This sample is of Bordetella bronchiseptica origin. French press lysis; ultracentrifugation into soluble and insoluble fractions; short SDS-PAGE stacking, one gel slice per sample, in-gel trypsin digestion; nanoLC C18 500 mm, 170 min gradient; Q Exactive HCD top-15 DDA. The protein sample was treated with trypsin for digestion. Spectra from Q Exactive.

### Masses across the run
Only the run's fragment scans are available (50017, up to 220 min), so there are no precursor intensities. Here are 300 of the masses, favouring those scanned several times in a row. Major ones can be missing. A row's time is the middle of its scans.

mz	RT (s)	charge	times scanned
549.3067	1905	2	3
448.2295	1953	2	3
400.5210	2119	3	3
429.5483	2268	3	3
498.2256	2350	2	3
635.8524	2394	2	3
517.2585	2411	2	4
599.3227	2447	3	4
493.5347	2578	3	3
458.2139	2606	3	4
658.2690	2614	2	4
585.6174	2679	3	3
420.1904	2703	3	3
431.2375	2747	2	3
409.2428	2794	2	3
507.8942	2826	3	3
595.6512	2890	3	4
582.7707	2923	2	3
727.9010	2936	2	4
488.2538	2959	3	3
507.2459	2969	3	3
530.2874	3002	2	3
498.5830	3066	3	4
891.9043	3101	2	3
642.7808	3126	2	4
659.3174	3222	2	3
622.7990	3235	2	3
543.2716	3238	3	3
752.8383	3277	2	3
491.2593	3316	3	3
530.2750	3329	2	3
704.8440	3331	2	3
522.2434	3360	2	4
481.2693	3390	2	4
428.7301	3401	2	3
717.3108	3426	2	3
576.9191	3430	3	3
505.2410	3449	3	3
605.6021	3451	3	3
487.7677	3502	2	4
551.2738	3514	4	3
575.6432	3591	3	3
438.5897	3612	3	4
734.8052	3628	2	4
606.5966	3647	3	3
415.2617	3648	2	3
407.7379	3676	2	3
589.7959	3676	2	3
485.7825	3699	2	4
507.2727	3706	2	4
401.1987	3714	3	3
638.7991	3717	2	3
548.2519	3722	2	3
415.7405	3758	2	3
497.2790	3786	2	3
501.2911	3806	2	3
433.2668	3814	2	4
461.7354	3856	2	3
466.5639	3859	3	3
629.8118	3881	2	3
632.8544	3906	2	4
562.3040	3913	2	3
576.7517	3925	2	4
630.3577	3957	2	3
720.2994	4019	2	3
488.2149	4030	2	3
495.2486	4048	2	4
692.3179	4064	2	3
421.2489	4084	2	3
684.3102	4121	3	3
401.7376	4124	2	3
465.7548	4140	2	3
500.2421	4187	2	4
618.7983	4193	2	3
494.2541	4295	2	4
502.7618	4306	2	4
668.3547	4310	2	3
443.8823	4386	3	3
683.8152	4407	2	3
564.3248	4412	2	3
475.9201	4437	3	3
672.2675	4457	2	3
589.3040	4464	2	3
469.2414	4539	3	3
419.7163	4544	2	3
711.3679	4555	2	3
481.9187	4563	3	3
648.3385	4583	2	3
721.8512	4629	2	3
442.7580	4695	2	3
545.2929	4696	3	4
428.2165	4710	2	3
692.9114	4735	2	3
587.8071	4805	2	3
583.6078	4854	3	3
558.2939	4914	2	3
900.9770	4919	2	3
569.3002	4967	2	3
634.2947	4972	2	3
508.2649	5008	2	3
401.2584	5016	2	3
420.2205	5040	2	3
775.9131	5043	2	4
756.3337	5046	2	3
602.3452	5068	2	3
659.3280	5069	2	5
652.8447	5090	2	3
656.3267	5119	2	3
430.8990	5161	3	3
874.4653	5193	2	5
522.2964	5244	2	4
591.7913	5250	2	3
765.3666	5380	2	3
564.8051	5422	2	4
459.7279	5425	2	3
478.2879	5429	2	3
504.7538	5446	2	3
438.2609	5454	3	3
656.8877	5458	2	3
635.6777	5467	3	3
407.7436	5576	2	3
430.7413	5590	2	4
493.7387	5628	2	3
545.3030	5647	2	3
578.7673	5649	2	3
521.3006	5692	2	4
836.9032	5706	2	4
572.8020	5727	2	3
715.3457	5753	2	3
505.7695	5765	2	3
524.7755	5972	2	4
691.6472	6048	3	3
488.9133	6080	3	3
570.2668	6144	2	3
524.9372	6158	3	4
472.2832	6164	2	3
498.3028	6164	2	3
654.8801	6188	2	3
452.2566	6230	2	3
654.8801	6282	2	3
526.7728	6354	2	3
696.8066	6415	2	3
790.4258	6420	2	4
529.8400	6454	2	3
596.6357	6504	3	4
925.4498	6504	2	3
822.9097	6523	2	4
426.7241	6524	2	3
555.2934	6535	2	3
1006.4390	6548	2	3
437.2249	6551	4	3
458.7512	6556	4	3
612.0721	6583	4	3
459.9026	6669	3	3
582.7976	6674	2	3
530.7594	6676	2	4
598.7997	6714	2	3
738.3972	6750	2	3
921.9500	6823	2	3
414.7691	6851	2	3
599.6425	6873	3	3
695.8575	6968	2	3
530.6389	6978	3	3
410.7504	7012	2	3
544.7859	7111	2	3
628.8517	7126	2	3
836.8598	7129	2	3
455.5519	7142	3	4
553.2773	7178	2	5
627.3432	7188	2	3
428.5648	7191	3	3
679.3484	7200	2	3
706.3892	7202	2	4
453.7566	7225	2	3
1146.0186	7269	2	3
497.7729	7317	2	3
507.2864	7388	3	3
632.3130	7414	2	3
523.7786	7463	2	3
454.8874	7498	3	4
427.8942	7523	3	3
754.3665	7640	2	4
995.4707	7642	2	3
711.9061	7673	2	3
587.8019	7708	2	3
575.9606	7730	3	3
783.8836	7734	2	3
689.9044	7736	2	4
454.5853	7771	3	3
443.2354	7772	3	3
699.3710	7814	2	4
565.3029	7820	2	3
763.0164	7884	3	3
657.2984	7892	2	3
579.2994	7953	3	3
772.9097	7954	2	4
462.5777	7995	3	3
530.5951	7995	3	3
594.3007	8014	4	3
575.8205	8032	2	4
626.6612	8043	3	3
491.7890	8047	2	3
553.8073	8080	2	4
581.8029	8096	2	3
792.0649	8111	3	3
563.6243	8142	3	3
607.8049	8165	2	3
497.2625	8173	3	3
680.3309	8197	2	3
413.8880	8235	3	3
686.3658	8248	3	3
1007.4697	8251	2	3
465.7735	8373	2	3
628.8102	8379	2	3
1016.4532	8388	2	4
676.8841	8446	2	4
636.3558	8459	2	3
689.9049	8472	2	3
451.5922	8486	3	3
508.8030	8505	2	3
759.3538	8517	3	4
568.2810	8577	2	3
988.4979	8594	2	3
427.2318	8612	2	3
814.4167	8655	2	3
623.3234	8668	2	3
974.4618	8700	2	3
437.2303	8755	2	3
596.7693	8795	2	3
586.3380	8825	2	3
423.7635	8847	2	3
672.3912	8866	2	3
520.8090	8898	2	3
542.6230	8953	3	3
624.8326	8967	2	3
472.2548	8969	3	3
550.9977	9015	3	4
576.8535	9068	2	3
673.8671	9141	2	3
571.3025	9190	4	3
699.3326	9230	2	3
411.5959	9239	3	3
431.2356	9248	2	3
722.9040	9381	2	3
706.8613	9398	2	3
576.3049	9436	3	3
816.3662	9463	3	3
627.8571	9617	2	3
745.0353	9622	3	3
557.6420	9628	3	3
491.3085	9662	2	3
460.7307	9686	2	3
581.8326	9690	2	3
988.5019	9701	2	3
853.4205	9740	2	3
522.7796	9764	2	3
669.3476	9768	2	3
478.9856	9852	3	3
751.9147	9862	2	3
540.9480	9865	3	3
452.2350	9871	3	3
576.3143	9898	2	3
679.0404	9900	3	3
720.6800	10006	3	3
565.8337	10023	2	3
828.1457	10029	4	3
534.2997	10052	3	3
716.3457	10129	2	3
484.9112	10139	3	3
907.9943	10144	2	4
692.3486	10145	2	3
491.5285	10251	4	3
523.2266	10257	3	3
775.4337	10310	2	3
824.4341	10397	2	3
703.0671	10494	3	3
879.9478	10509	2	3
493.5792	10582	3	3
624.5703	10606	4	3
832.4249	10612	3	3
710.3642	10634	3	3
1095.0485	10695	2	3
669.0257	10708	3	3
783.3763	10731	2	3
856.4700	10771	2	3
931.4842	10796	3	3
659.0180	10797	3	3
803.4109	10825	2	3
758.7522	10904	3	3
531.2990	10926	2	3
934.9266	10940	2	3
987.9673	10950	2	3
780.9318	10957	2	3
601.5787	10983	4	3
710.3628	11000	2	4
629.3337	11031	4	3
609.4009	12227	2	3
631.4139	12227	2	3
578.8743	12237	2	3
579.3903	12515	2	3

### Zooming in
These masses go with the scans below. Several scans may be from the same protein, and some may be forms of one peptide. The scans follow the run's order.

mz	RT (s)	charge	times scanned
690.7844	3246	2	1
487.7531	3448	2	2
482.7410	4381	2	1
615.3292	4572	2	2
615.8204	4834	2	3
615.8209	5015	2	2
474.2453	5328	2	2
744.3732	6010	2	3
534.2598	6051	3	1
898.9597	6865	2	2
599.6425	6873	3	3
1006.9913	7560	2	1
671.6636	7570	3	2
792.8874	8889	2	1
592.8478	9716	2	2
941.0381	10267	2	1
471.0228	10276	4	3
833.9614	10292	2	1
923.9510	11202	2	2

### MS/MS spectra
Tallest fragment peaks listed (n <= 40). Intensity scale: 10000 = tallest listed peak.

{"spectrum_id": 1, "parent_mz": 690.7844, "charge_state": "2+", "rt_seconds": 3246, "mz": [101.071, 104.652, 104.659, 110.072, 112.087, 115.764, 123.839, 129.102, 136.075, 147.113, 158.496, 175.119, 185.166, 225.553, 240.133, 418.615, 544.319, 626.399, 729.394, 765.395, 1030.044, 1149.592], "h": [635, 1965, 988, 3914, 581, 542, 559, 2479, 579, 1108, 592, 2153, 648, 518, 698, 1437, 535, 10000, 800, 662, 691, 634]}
ID: no peptide assigned

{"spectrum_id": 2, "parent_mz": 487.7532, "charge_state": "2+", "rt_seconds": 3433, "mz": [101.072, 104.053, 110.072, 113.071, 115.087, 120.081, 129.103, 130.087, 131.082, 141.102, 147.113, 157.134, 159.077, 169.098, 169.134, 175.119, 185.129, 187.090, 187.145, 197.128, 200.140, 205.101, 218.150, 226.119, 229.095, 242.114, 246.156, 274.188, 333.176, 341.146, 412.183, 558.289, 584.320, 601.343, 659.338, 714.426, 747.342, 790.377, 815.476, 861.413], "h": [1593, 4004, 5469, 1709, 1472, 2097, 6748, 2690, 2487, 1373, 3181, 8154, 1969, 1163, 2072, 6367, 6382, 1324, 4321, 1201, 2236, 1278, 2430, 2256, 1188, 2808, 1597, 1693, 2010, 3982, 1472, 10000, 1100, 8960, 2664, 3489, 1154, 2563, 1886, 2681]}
ID: IAMTPQDAK - confident
From: Cytochrome c1 family protein (L490_4695, A0ABR4RKC3)
Interpreted peaks:
101.072 → imm(Q)
104.053 → imm(M)
129.103 → y1-H2O
130.087 → y1-NH3
147.113 → y1
157.134 → a2
185.129 → b2
200.140 → y2-H2O
218.150 → y2
333.176 → y3
341.146 → internal PQD
412.183 → internal PQDA
558.289 → y5
659.338 → y6
790.377 → y7
861.413 → y8

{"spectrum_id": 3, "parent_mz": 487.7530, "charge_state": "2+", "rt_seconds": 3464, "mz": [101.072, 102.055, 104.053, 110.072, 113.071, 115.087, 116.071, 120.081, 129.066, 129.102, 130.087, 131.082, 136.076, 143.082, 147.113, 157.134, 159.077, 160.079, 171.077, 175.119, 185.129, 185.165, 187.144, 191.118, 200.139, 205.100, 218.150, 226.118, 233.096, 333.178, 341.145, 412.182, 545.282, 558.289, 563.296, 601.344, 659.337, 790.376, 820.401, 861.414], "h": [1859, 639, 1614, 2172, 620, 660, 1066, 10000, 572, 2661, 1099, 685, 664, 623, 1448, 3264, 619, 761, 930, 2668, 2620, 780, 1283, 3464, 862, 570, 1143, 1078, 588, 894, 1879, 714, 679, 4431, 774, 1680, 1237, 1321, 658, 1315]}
Same precursor as scan 2. Shared peaks include scan 2's b2, y1, y2, y3, y5, y6, y7 and y8.
ID: IAMTPQDAK - confident
From: Cytochrome c1 family protein (L490_4695, A0ABR4RKC3)
Interpreted peaks:
101.072 → imm(Q)
104.053 → imm(M)
129.102 → y1-H2O
130.087 → y1-NH3
147.113 → y1
157.134 → a2
185.129 → b2
200.139 → y2-H2O
218.150 → y2
333.178 → y3
341.145 → internal PQD
412.182 → internal PQDA
558.289 → y5
659.337 → y6
790.376 → y7
861.414 → y8

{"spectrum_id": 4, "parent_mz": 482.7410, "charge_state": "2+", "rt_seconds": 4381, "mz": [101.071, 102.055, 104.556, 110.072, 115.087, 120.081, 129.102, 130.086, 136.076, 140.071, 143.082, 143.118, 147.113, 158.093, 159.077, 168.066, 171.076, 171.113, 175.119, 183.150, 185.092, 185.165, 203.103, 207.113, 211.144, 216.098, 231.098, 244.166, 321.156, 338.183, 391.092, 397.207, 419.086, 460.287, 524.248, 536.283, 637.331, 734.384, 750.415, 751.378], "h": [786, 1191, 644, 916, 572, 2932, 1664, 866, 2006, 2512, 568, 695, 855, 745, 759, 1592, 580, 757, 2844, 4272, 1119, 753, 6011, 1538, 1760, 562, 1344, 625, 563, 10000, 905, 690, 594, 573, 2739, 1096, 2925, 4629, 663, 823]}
ID: TEPLADYR - confident
From: Cytochrome c1 family protein (L490_4695, A0ABR4RKC3)
Interpreted peaks:
102.055 → imm(E)
136.076 → imm(Y)
158.093 → y1-NH3
175.119 → y1
183.150 → internal PL-CO
203.103 → a2
211.144 → internal PL
231.098 → b2
321.156 → y2-NH3
338.183 → y2
397.207 → internal PLAD
524.248 → y4
637.331 → y5
734.384 → y6

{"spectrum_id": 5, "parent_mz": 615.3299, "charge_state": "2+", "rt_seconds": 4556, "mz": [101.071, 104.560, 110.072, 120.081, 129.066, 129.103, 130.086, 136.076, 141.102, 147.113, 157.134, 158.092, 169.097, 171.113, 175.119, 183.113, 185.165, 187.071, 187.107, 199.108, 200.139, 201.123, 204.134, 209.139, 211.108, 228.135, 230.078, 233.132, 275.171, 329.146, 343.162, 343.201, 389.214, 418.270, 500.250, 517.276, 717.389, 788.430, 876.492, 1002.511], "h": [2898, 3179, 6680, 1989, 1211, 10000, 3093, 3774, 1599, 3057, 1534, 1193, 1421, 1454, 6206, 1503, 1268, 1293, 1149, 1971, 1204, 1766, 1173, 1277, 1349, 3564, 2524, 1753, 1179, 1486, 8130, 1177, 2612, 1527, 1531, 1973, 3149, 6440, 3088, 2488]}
ID: INDVASLQNGAK - confident
From: Cytochrome c1 family protein (L490_4695, A0ABR4RKC3)
Interpreted peaks:
101.071 → imm(Q)
129.103 → y1-H2O
130.086 → y1-NH3
147.113 → y1
200.139 → a2
201.123 → y2-NH3
211.108 → b2-NH3
228.135 → b2
275.171 → y3
329.146 → internal NDV
343.162 → b3
389.214 → y4
500.250 → y5-NH3
517.276 → y5
717.389 → y7
788.430 → y8

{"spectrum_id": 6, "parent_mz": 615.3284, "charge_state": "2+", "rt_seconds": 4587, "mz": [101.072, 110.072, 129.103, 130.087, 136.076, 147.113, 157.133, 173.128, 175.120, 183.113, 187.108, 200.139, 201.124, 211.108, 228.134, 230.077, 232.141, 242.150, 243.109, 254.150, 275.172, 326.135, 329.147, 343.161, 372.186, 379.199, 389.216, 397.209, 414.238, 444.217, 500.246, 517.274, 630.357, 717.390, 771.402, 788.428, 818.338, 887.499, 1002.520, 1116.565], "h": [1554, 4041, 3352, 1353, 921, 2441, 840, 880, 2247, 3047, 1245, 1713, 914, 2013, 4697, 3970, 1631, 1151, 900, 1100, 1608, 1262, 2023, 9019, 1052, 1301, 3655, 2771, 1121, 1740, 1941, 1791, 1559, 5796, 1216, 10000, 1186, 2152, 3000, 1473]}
Same precursor as scan 5. The peaks in common include that scan's b2, b3, y1, y3, y4, y5, y7 and y8.
ID: INDVASLQNGAK - confident
From: Cytochrome c1 family protein (L490_4695, A0ABR4RKC3)
Interpreted peaks:
101.072 → imm(Q)
129.103 → y1-H2O
130.087 → y1-NH3
147.113 → y1
200.139 → a2
201.124 → y2-NH3
211.108 → b2-NH3
228.134 → b2
230.077 → internal ND
242.150 → internal LQ
243.109 → internal QN
275.172 → y3
326.135 → b3-NH3
329.147 → internal NDV
343.161 → b3
372.186 → y4-NH3
389.216 → y4
500.246 → y5-NH3
517.274 → y5
630.357 → y6
717.390 → y7
771.402 → y8-NH3
788.428 → y8
887.499 → y9
1002.520 → y10
1116.565 → y11

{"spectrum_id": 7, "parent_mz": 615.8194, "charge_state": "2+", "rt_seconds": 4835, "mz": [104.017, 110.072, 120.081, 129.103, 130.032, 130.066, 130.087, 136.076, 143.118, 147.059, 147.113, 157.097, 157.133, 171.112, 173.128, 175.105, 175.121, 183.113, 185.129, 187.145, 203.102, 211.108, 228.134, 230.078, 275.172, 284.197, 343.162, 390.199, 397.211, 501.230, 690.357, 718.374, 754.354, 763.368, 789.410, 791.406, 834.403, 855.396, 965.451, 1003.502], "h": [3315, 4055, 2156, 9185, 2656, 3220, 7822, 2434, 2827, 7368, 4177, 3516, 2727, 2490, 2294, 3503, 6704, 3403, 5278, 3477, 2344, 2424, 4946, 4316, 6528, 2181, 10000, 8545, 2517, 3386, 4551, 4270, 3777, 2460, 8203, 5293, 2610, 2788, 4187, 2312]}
Relative to scan 5, the neutral mass is about 0.98 Da heavier. Shared peaks include scan 5's b2, b3, y1 and y3. Shifted by that mass: that scan's y4 to 390.199, y7 to 718.374, y8 to 789.410.
ID: INDVASLQN(deam)GAK - confident
From: Cytochrome c1 family protein (L490_4695, A0ABR4RKC3)
Interpreted peaks:
129.103 → y1-H2O
130.087 → y1-NH3
147.113 → y1
211.108 → b2-NH3
228.134 → b2
275.172 → y3
343.162 → b3
390.199 → y4
501.230 → y5-NH3
718.374 → y7
789.410 → y8
1003.502 → y10

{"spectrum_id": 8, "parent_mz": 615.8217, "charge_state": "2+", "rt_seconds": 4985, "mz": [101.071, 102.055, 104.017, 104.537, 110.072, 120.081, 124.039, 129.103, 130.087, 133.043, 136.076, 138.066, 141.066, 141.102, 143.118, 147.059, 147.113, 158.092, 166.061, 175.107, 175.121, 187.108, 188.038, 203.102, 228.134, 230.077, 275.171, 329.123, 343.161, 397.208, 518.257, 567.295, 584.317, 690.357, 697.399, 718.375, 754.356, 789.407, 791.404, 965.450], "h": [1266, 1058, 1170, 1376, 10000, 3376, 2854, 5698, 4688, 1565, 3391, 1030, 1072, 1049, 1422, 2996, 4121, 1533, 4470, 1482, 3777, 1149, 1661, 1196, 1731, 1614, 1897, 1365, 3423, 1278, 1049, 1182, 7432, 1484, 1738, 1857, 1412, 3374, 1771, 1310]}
Same precursor as scan 7, but 2 min later. Recurring here: scan 7's b2, b3, y1, y3, y7 and y8.
ID: INDVASLQN(deam)GAK - probable
From: Cytochrome c1 family protein (L490_4695, A0ABR4RKC3)
Interpreted peaks:
101.071 → imm(Q)
129.103 → y1-H2O
130.087 → y1-NH3
147.113 → y1
228.134 → b2
275.171 → y3
343.161 → b3
518.257 → y5
718.375 → y7
789.407 → y8

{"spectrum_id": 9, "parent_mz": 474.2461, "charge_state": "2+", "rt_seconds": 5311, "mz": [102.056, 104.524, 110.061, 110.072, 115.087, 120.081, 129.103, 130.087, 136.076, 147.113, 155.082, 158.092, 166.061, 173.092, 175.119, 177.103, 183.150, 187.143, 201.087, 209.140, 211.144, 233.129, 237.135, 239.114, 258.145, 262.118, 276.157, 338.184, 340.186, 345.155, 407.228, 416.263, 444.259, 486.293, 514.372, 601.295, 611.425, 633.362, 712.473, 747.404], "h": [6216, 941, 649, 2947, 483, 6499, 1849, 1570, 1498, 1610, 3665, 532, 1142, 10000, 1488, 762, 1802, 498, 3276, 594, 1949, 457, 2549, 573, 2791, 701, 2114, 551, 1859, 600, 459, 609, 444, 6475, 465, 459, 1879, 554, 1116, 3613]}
ID: AEGGFPLEK - confident
From: Cytochrome c1 family protein (L490_4695, A0ABR4RKC3)
Interpreted peaks:
102.056 → imm(E)
120.081 → imm(F)
129.103 → y1-H2O
130.087 → y1-NH3
147.113 → y1
173.092 → a2
183.150 → internal PL-CO
201.087 → b2
211.144 → internal PL
258.145 → y2-H2O
262.118 → internal GGF
276.157 → y2
340.186 → internal PLE
486.293 → y4
633.362 → y5
747.404 → y7

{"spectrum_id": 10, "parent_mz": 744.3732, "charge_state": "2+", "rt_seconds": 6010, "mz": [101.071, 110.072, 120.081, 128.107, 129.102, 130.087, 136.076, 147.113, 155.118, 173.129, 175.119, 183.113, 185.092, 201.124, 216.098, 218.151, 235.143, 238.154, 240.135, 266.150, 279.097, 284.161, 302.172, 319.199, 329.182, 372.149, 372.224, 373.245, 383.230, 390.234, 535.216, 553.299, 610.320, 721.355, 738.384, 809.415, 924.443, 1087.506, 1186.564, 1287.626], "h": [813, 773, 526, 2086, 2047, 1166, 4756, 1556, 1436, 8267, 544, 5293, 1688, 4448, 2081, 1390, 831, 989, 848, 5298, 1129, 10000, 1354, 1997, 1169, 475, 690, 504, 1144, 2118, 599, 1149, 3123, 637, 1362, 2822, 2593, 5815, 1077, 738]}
ID: VTTVYDAQGYATAK - confident
From: Cytochrome c1 family protein (L490_4695, A0ABR4RKC3)
Interpreted peaks:
101.071 → imm(Q)
129.102 → y1-H2O
130.087 → y1-NH3
136.076 → imm(Y)
147.113 → y1
173.129 → a2
183.113 → b2-H2O
201.124 → b2
218.151 → y2
279.097 → internal YD
284.161 → b3-H2O
302.172 → b3
319.199 → y3
372.149 → internal DAQG
372.224 → y4-H2O
383.230 → b4-H2O
390.234 → y4
553.299 → y5
610.320 → y6
721.355 → y7-NH3
738.384 → y7
809.415 → y8
924.443 → y9
1087.506 → y10
1186.564 → y11
1287.626 → y12

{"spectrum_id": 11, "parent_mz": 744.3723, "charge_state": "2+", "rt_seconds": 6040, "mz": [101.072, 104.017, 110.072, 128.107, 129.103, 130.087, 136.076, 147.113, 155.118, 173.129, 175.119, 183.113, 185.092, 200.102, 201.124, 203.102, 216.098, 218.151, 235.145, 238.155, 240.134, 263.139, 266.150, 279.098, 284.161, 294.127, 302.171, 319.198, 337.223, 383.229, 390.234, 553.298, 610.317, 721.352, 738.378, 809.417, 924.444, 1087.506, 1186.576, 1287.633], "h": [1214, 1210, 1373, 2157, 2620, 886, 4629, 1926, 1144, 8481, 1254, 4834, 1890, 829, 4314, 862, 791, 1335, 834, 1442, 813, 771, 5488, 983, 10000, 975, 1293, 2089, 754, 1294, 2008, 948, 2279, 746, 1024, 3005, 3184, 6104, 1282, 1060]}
The same precursor as scan 10. Shared peaks include scan 10's y5, y6, y7, y8, y9, y10, y11 and y12.
ID: VTTVYDAQGYATAK - confident
From: Cytochrome c1 family protein (L490_4695, A0ABR4RKC3)
Interpreted peaks:
101.072 → imm(Q)
129.103 → y1-H2O
130.087 → y1-NH3
136.076 → imm(Y)
147.113 → y1
173.129 → a2
183.113 → b2-H2O
185.092 → internal TT-H2O
200.102 → internal AQ
201.124 → b2
203.102 → internal TT
218.151 → y2
235.145 → internal VY-CO
263.139 → internal VY
279.098 → internal YD
284.161 → b3-H2O
302.171 → b3
319.198 → y3
383.229 → b4-H2O
390.234 → y4
553.298 → y5
610.317 → y6
721.352 → y7-NH3
738.378 → y7
809.417 → y8
924.444 → y9
1087.506 → y10
1186.576 → y11
1287.633 → y12

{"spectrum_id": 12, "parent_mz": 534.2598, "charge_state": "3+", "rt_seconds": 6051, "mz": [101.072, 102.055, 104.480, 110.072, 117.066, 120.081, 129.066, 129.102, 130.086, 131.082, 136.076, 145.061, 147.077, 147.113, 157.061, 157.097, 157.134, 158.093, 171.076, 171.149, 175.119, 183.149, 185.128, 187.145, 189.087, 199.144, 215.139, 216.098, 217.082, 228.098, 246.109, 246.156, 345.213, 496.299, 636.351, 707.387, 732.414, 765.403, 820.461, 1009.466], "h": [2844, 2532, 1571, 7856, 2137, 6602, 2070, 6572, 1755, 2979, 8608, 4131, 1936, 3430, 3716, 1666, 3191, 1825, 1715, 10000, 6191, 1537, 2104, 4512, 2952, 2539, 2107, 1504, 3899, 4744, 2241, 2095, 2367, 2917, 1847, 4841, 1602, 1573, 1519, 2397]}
ID: VVDTIDEAM(ox)DHIAR - probable
From: Gamma-glutamyl phosphate reductase (proA, Q7WH30)
Interpreted peaks:
102.055 → imm(E)
110.072 → imm(H)
158.093 → y1-NH3
171.149 → a2
175.119 → y1
199.144 → b2
246.156 → y2
496.299 → y4
765.403 → y7-CH4SO
1009.466 → y9-CH4SO

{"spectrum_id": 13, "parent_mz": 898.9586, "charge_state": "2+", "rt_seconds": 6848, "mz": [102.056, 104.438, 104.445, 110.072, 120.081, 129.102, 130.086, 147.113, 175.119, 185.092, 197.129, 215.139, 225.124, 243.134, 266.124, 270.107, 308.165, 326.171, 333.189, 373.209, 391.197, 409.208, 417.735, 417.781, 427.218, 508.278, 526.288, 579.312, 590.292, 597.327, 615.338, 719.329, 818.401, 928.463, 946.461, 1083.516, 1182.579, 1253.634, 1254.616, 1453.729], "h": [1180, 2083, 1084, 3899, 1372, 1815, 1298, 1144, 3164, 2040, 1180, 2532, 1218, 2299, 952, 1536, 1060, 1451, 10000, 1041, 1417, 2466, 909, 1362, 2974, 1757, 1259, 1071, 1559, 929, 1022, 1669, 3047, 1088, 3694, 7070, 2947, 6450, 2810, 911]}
ID: ELTTVAVHQVEAADGTR - confident
From: Cytochrome c1 family protein (L490_4695, A0ABR4RKC3)
Interpreted peaks:
102.056 → a1
110.072 → imm(H)
175.119 → y1
215.139 → a2
225.124 → b2-H2O
243.134 → b2
266.124 → internal HQ
326.171 → b3-H2O
333.189 → y3
373.209 → internal TTVA
427.218 → b4-H2O
526.288 → b5-H2O
590.292 → y6
597.327 → b6-H2O
615.338 → b6
719.329 → y7
818.401 → y8
928.463 → y9-H2O
946.461 → y9
1083.516 → y10
1182.579 → y11
1253.634 → y12
1453.729 → y14

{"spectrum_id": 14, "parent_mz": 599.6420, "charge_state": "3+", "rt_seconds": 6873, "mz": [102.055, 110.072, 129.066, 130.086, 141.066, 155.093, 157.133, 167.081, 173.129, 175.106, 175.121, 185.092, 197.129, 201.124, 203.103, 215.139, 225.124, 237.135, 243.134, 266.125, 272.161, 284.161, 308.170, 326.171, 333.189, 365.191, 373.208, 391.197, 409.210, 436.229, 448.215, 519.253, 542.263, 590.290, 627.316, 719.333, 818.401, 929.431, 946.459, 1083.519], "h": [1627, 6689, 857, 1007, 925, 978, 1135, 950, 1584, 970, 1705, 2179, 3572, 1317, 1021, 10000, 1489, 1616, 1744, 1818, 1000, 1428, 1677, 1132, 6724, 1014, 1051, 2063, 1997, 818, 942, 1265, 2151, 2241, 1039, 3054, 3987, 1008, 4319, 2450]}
Same neutral mass as scan 13, at another charge and at about the same time. The peaks in common include that scan's b2, y1, y3, y6, y7, y8, y9 and y10.
ID: ELTTVAVHQVEAADGTR - confident
From: Cytochrome c1 family protein (L490_4695, A0ABR4RKC3)
Interpreted peaks:
102.055 → a1
110.072 → imm(H)
173.129 → internal TV-CO
175.106 → internal TT-CO
175.121 → y1
185.092 → internal TT-H2O
201.124 → internal TV
203.103 → internal TT
215.139 → a2
225.124 → b2-H2O
237.135 → internal VH
243.134 → b2
266.125 → internal HQ
272.161 → internal TVA
308.170 → internal AVH
326.171 → b3-H2O
333.189 → y3
365.191 → internal VHQ
373.208 → internal TTVA
436.229 → internal AVHQ
448.215 → y4
519.253 → y5
542.263 → y10^2+
590.290 → y6
627.316 → y12^2+
719.333 → y7
818.401 → y8
929.431 → y9-NH3
946.459 → y9
1083.519 → y10

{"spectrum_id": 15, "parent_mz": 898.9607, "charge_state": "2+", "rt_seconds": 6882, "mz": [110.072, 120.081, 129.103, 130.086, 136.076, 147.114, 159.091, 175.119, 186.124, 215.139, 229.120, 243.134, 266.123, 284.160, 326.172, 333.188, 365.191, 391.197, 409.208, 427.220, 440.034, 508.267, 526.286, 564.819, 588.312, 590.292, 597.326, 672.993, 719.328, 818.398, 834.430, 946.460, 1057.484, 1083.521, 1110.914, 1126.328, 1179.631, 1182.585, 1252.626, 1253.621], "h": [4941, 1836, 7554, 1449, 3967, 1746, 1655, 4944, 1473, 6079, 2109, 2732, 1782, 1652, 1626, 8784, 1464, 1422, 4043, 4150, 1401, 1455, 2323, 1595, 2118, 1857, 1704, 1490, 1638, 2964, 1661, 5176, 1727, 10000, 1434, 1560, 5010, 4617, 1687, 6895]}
The same neutral mass as scan 14, in a different charge state and at about the same time. Shared peaks include that scan's b2, y1, y3, y6, y7, y8, y9 and y10.
ID: ELTTVAVHQVEAADGTR - confident
From: Cytochrome c1 family protein (L490_4695, A0ABR4RKC3)
Interpreted peaks:
110.072 → imm(H)
175.119 → y1
215.139 → a2
229.120 → internal VE
243.134 → b2
266.123 → internal HQ
326.172 → b3-H2O
333.188 → y3
365.191 → internal VHQ
427.220 → b4-H2O
526.286 → b5-H2O
590.292 → y6
597.326 → b6-H2O
719.328 → y7
818.398 → y8
834.430 → y16^2+
946.460 → y9
1083.521 → y10
1182.585 → y11
1253.621 → y12

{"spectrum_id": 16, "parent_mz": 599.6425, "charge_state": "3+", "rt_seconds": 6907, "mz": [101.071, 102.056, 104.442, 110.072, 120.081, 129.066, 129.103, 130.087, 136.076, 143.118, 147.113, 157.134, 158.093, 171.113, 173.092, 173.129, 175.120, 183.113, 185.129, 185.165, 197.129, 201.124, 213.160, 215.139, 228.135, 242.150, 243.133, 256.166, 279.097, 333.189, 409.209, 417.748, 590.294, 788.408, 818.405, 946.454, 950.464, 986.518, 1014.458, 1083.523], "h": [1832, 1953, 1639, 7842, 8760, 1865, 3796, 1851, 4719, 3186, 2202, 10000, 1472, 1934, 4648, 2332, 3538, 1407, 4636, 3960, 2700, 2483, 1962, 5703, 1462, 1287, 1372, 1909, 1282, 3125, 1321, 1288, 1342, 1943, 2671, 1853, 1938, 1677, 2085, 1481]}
Same neutral mass as scan 15, in a different charge state and at about the same time. Shared peaks include that scan's b2, y1, y3, y6, y8, y9 and y10.
ID: ELTTVAVHQVEAADGTR - probable
From: Cytochrome c1 family protein (L490_4695, A0ABR4RKC3)
Interpreted peaks:
101.071 → imm(Q)
102.056 → a1
110.072 → imm(H)
158.093 → y1-NH3
175.120 → y1
215.139 → a2
243.133 → b2
333.189 → y3
590.294 → y6
818.405 → y8
946.454 → y9
1083.523 → y10

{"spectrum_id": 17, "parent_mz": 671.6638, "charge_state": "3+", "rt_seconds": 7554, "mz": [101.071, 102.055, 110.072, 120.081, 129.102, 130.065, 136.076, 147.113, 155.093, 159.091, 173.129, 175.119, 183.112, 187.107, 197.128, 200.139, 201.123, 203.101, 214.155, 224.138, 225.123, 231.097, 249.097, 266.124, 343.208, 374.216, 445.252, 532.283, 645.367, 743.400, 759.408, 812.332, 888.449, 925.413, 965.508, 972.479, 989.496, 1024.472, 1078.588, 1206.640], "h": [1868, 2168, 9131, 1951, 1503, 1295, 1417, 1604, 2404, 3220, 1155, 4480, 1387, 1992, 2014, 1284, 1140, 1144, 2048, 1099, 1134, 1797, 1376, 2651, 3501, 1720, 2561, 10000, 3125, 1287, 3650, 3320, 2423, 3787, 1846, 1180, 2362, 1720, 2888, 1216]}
ID: WGSGHTDAIVTENLSAAQR - confident
From: Gamma-glutamyl phosphate reductase (proA, Q7WH30)
Interpreted peaks:
101.071 → imm(Q)
102.055 → imm(E)
110.072 → imm(H)
159.091 → imm(W)
173.129 → internal VT-CO
175.119 → y1
183.112 → internal VT-H2O
201.123 → internal VT
203.101 → internal TE-CO
231.097 → internal TE
374.216 → y3
445.252 → y4
532.283 → y5
645.367 → y6
759.408 → y7
812.332 → b8
888.449 → y8
925.413 → b9
972.479 → y9-NH3
989.496 → y9
1024.472 → b10

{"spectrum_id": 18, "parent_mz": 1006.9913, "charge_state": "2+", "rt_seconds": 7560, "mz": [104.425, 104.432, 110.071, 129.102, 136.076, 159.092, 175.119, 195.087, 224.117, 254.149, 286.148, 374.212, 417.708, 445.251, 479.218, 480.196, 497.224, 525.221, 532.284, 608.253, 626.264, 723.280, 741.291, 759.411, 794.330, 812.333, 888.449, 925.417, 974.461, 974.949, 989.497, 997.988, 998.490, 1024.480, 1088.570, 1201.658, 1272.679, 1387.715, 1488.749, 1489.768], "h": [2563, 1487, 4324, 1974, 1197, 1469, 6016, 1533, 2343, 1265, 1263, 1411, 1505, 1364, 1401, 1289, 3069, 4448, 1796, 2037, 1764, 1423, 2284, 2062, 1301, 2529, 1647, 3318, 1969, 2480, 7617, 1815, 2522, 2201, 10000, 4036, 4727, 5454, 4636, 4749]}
The same neutral mass as scan 17, at another charge and at about the same time. Shared peaks include that scan's b10, y1, y3, y4, y5, y7, y8 and y9.
ID: WGSGHTDAIVTENLSAAQR - confident
From: Gamma-glutamyl phosphate reductase (proA, Q7WH30)
Interpreted peaks:
110.071 → imm(H)
159.092 → imm(W)
175.119 → y1
195.087 → internal GH
286.148 → y2-NH3
374.212 → y3
445.251 → y4
497.224 → a5
525.221 → b5
532.284 → y5
608.253 → b6-H2O
626.264 → b6
723.280 → b7-H2O
741.291 → b7
759.411 → y7
794.330 → b8-H2O
812.333 → b8
888.449 → y8
925.417 → b9
989.497 → y9
997.988 → precursor-H2O^2+
998.490 → precursor-NH3^2+
1024.480 → b10
1088.570 → y10
1201.658 → y11
1272.679 → y12
1387.715 → y13
1488.749 → y14

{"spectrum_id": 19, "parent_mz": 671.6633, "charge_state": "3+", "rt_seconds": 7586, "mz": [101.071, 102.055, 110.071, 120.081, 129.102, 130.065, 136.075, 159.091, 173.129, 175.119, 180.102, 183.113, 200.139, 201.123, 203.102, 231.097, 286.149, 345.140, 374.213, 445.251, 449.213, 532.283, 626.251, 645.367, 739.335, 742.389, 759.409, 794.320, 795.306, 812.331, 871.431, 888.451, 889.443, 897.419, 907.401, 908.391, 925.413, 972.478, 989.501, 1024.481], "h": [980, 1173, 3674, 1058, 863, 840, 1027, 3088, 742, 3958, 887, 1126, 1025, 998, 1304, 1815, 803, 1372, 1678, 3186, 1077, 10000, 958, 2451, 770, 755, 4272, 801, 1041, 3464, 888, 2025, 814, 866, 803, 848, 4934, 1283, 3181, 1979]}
Same neutral mass as scan 18, at another charge and at about the same time. Recurring here: scan 18's b10, y1, y3, y4, y5, y7, y8 and y9.
ID: WGSGHTDAIVTENLSAAQR - confident
From: Gamma-glutamyl phosphate reductase (proA, Q7WH30)
Interpreted peaks:
101.071 → imm(Q)
102.055 → imm(E)
110.071 → imm(H)
159.091 → imm(W)
173.129 → internal VT-CO
175.119 → y1
183.113 → internal VT-H2O
201.123 → internal VT
203.102 → internal TE-CO
231.097 → internal TE
286.149 → y2-NH3
345.140 → internal TEN
374.213 → y3
445.251 → y4
532.283 → y5
645.367 → y6
742.389 → y7-NH3
759.409 → y7
794.320 → b8-H2O
812.331 → b8
871.431 → y8-NH3
888.451 → y8
897.419 → a9
907.401 → b9-H2O
925.413 → b9
972.478 → y9-NH3
989.501 → y9
1024.481 → b10

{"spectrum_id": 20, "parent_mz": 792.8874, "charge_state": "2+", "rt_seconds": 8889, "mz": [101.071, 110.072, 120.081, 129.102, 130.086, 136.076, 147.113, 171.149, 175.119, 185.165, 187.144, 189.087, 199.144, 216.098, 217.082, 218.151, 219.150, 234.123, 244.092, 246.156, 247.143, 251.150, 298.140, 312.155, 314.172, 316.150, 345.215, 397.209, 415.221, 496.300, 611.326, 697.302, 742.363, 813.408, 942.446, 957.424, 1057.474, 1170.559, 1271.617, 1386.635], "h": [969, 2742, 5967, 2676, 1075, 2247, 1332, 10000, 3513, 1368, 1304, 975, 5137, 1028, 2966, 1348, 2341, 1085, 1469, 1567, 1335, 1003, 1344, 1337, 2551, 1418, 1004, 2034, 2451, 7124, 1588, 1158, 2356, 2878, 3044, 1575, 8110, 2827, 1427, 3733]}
Compared with scan 12, the neutral mass is about 16.00 Da lighter. Shared peaks include scan 12's b2, y1, y2 and y4.
ID: VVDTIDEAMDHIAR - confident
From: Gamma-glutamyl phosphate reductase (proA, Q7WH30)
Interpreted peaks:
110.072 → imm(H)
171.149 → a2
175.119 → y1
189.087 → internal DT-CO
199.144 → b2
217.082 → internal DT
246.156 → y2
251.150 → internal HI
298.140 → internal VDT-H2O
314.172 → b3
316.150 → internal VDT
397.209 → b4-H2O
415.221 → b4
496.300 → y4
611.326 → y5
742.363 → y6
813.408 → y7
942.446 → y8
1057.474 → y9
1170.559 → y10
1271.617 → y11
1386.635 → y12

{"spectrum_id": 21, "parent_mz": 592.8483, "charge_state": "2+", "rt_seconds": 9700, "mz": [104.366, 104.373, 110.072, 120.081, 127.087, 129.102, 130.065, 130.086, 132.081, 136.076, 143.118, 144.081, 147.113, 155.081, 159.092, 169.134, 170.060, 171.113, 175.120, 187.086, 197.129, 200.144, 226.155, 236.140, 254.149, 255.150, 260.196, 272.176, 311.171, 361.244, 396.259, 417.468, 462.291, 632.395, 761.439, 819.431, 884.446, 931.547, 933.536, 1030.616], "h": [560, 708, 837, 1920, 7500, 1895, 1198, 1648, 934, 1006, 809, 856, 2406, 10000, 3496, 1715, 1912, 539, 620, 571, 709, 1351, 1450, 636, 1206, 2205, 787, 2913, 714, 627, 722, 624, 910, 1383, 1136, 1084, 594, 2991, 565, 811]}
ID: GPVGLEGLTTLK - confident
From: Gamma-glutamyl phosphate reductase (proA, Q7WH30)
Interpreted peaks:
127.087 → a2
129.102 → y1-H2O
130.086 → y1-NH3
143.118 → internal GL-CO
147.113 → y1
155.081 → b2
169.134 → internal PV-CO
171.113 → internal GL
197.129 → internal PV
226.155 → a3
236.140 → b3-H2O
254.149 → b3
260.196 → y2
311.171 → b4
361.244 → y3
462.291 → y4
632.395 → y6
761.439 → y7
931.547 → y9
1030.616 → y10

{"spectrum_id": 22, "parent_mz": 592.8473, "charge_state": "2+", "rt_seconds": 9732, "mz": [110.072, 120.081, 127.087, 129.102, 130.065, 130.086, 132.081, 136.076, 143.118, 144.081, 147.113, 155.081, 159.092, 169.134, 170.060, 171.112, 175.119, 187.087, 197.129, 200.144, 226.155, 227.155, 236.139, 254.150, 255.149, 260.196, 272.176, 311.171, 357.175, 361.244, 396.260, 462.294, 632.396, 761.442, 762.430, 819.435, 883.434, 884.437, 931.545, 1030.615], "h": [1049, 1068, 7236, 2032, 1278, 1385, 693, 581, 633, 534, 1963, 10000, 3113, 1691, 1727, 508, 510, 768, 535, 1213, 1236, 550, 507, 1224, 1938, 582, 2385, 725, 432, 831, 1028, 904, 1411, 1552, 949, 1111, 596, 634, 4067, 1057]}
Same precursor as scan 21. The peaks in common include scan 21's y1, y2, y3, y4, y6, y7, y9 and y10.
ID: GPVGLEGLTTLK - confident
From: Gamma-glutamyl phosphate reductase (proA, Q7WH30)
Interpreted peaks:
127.087 → a2
129.102 → y1-H2O
130.086 → y1-NH3
143.118 → internal GL-CO
147.113 → y1
155.081 → b2
169.134 → internal PV-CO
171.112 → internal GL
197.129 → internal PV
226.155 → a3
236.139 → b3-H2O
254.150 → b3
260.196 → y2
311.171 → b4
357.175 → internal GLEG
361.244 → y3
462.294 → y4
632.396 → y6
761.442 → y7
931.545 → y9
1030.615 → y10

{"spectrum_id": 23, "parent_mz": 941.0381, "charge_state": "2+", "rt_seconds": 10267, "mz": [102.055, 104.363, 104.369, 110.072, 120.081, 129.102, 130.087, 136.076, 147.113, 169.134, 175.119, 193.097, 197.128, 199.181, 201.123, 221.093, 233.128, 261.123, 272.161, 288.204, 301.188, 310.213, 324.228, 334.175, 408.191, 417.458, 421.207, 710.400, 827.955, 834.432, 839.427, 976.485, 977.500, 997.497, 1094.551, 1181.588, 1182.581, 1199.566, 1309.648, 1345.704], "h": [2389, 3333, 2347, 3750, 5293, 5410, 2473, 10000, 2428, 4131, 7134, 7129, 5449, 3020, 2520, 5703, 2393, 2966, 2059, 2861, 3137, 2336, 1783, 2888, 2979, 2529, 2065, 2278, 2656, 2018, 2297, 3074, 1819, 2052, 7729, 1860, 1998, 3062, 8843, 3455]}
ID: LLPVLGQALHEHGVELR - confident
From: Gamma-glutamyl phosphate reductase (proA, Q7WH30)
Interpreted peaks:
102.055 → imm(E)
110.072 → imm(H)
175.119 → y1
199.181 → a2
288.204 → y2
310.213 → internal LPV
324.228 → b3
710.400 → y6
827.955 → y15^2+
839.427 → y7
976.485 → y8
1345.704 → y12

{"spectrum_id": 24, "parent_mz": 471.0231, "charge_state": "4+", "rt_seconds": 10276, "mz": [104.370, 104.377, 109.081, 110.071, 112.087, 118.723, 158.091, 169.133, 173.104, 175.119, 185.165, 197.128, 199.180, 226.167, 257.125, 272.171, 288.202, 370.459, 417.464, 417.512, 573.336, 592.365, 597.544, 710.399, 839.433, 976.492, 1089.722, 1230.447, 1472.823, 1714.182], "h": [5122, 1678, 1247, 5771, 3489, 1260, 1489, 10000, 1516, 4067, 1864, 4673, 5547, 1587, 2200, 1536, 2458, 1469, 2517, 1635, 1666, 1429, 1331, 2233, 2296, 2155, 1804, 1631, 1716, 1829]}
Same neutral mass as scan 23, at another charge and at about the same time. The peaks in common include scan 23's y1, y2, y6, y7 and y8.
ID: LLPVLGQALHEHGVELR - probable
From: Gamma-glutamyl phosphate reductase (proA, Q7WH30)
Interpreted peaks:
110.071 → imm(H)
112.087 → imm(R-NH3)
158.091 → y1-NH3
175.119 → y1
199.180 → a2
257.125 → internal GQA
288.202 → y2
573.336 → y5
710.399 → y6
839.433 → y7
976.492 → y8

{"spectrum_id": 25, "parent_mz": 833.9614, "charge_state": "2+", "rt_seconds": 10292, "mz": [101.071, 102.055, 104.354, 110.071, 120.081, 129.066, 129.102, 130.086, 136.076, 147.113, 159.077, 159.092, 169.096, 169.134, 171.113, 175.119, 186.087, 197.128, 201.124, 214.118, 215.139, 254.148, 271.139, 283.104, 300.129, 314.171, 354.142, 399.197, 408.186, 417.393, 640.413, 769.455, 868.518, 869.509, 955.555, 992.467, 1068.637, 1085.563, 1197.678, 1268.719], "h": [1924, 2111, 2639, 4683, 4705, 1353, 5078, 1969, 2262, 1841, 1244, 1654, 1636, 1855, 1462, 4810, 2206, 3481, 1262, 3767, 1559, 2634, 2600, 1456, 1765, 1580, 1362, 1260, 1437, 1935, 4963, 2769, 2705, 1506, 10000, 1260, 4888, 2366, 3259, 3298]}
ID: VNGQAEISVEPALLAR - confident
From: Pyridoxamine 5'-phosphate oxidase, FMN-binding family (L490_5101, A0ABR4RFW0)
Interpreted peaks:
101.071 → imm(Q)
102.055 → imm(E)
169.096 → internal PA
175.119 → y1
186.087 → internal GQ
201.124 → internal IS
214.118 → b2
271.139 → b3
300.129 → internal NGQ
314.171 → internal AEI
399.197 → b4
640.413 → y6
769.455 → y7
868.518 → y8
955.555 → y9
1068.637 → y10
1197.678 → y11
1268.719 → y12

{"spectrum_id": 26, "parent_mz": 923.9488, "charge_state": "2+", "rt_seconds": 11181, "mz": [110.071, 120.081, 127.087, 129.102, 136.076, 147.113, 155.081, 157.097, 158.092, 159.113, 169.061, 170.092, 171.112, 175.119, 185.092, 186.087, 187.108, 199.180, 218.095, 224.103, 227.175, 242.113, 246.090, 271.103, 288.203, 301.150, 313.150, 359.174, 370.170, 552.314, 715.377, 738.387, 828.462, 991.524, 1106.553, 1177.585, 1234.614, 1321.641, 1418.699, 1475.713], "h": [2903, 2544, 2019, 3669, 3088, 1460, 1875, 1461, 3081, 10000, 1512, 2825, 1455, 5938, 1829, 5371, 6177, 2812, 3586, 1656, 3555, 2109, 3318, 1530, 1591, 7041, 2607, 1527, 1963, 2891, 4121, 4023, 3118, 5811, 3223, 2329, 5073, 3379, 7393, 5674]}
ID: SVNAGPSGADYLYTYLR - confident
From: Cytochrome c1 family protein (L490_4695, A0ABR4RKC3)
Interpreted peaks:
127.087 → internal GP-CO
136.076 → imm(Y)
155.081 → internal GP
157.097 → internal PS-CO
158.092 → y1-NH3
159.113 → a2
175.119 → y1
185.092 → internal PS
186.087 → internal NA
187.108 → b2
224.103 → internal GPS-H2O
242.113 → internal GPS
288.203 → y2
301.150 → b3
313.150 → internal AGPS
552.314 → y4
715.377 → y5
828.462 → y6
991.524 → y7
1106.553 → y8
1177.585 → y9
1234.614 → y10
1321.641 → y11
1418.699 → y12
1475.713 → y13

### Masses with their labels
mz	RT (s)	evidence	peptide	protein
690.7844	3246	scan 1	unknown	-
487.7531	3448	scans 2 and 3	IAMTPQDAK	Cytochrome c1 family protein (A0ABR4RKC3)
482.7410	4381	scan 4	TEPLADYR	Cytochrome c1 family protein (A0ABR4RKC3)
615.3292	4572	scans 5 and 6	INDVASLQNGAK	Cytochrome c1 family protein (A0ABR4RKC3)
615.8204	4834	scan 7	INDVASLQN(deam)GAK	Cytochrome c1 family protein (A0ABR4RKC3)
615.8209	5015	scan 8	INDVASLQN(deam)GAK	Cytochrome c1 family protein (A0ABR4RKC3)
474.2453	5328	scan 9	AEGGFPLEK	Cytochrome c1 family protein (A0ABR4RKC3)
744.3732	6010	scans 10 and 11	VTTVYDAQGYATAK	Cytochrome c1 family protein (A0ABR4RKC3)
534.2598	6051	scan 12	VVDTIDEAM(ox)DHIAR	proA
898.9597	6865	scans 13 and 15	ELTTVAVHQVEAADGTR	Cytochrome c1 family protein (A0ABR4RKC3)
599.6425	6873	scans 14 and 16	ELTTVAVHQVEAADGTR	Cytochrome c1 family protein (A0ABR4RKC3)
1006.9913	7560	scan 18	WGSGHTDAIVTENLSAAQR	proA
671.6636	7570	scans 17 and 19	WGSGHTDAIVTENLSAAQR	proA
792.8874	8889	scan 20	VVDTIDEAMDHIAR	proA
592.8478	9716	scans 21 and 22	GPVGLEGLTTLK	proA
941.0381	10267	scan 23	LLPVLGQALHEHGVELR	proA
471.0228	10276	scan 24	LLPVLGQALHEHGVELR	proA
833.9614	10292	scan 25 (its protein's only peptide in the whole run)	VNGQAEISVEPALLAR	Pyridoxamine 5'-phosphate oxidase, FMN-binding family (A0ABR4RFW0) (rests on one peptide)
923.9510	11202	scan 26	SVNAGPSGADYLYTYLR	Cytochrome c1 family protein (A0ABR4RKC3)

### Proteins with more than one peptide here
- Scans 2, 3, 4, 5, 6, 7, 8, 9, 10, 11, 13, 14, 15, 16 and 26: 7 peptides of Cytochrome c1 family protein (L490_4695, A0ABR4RKC3). These scans cover residues 21-29, 34-45, 92-100, 118-134, 168-184 and 189-210 of its 282 residues.
- Scans 12, 17, 18, 19, 20, 21, 22, 23 and 24: 4 peptides of Gamma-glutamyl phosphate reductase (proA, Q7WH30). These scans cover residues 275-291, 324-356 and 397-408 of its 419 residues.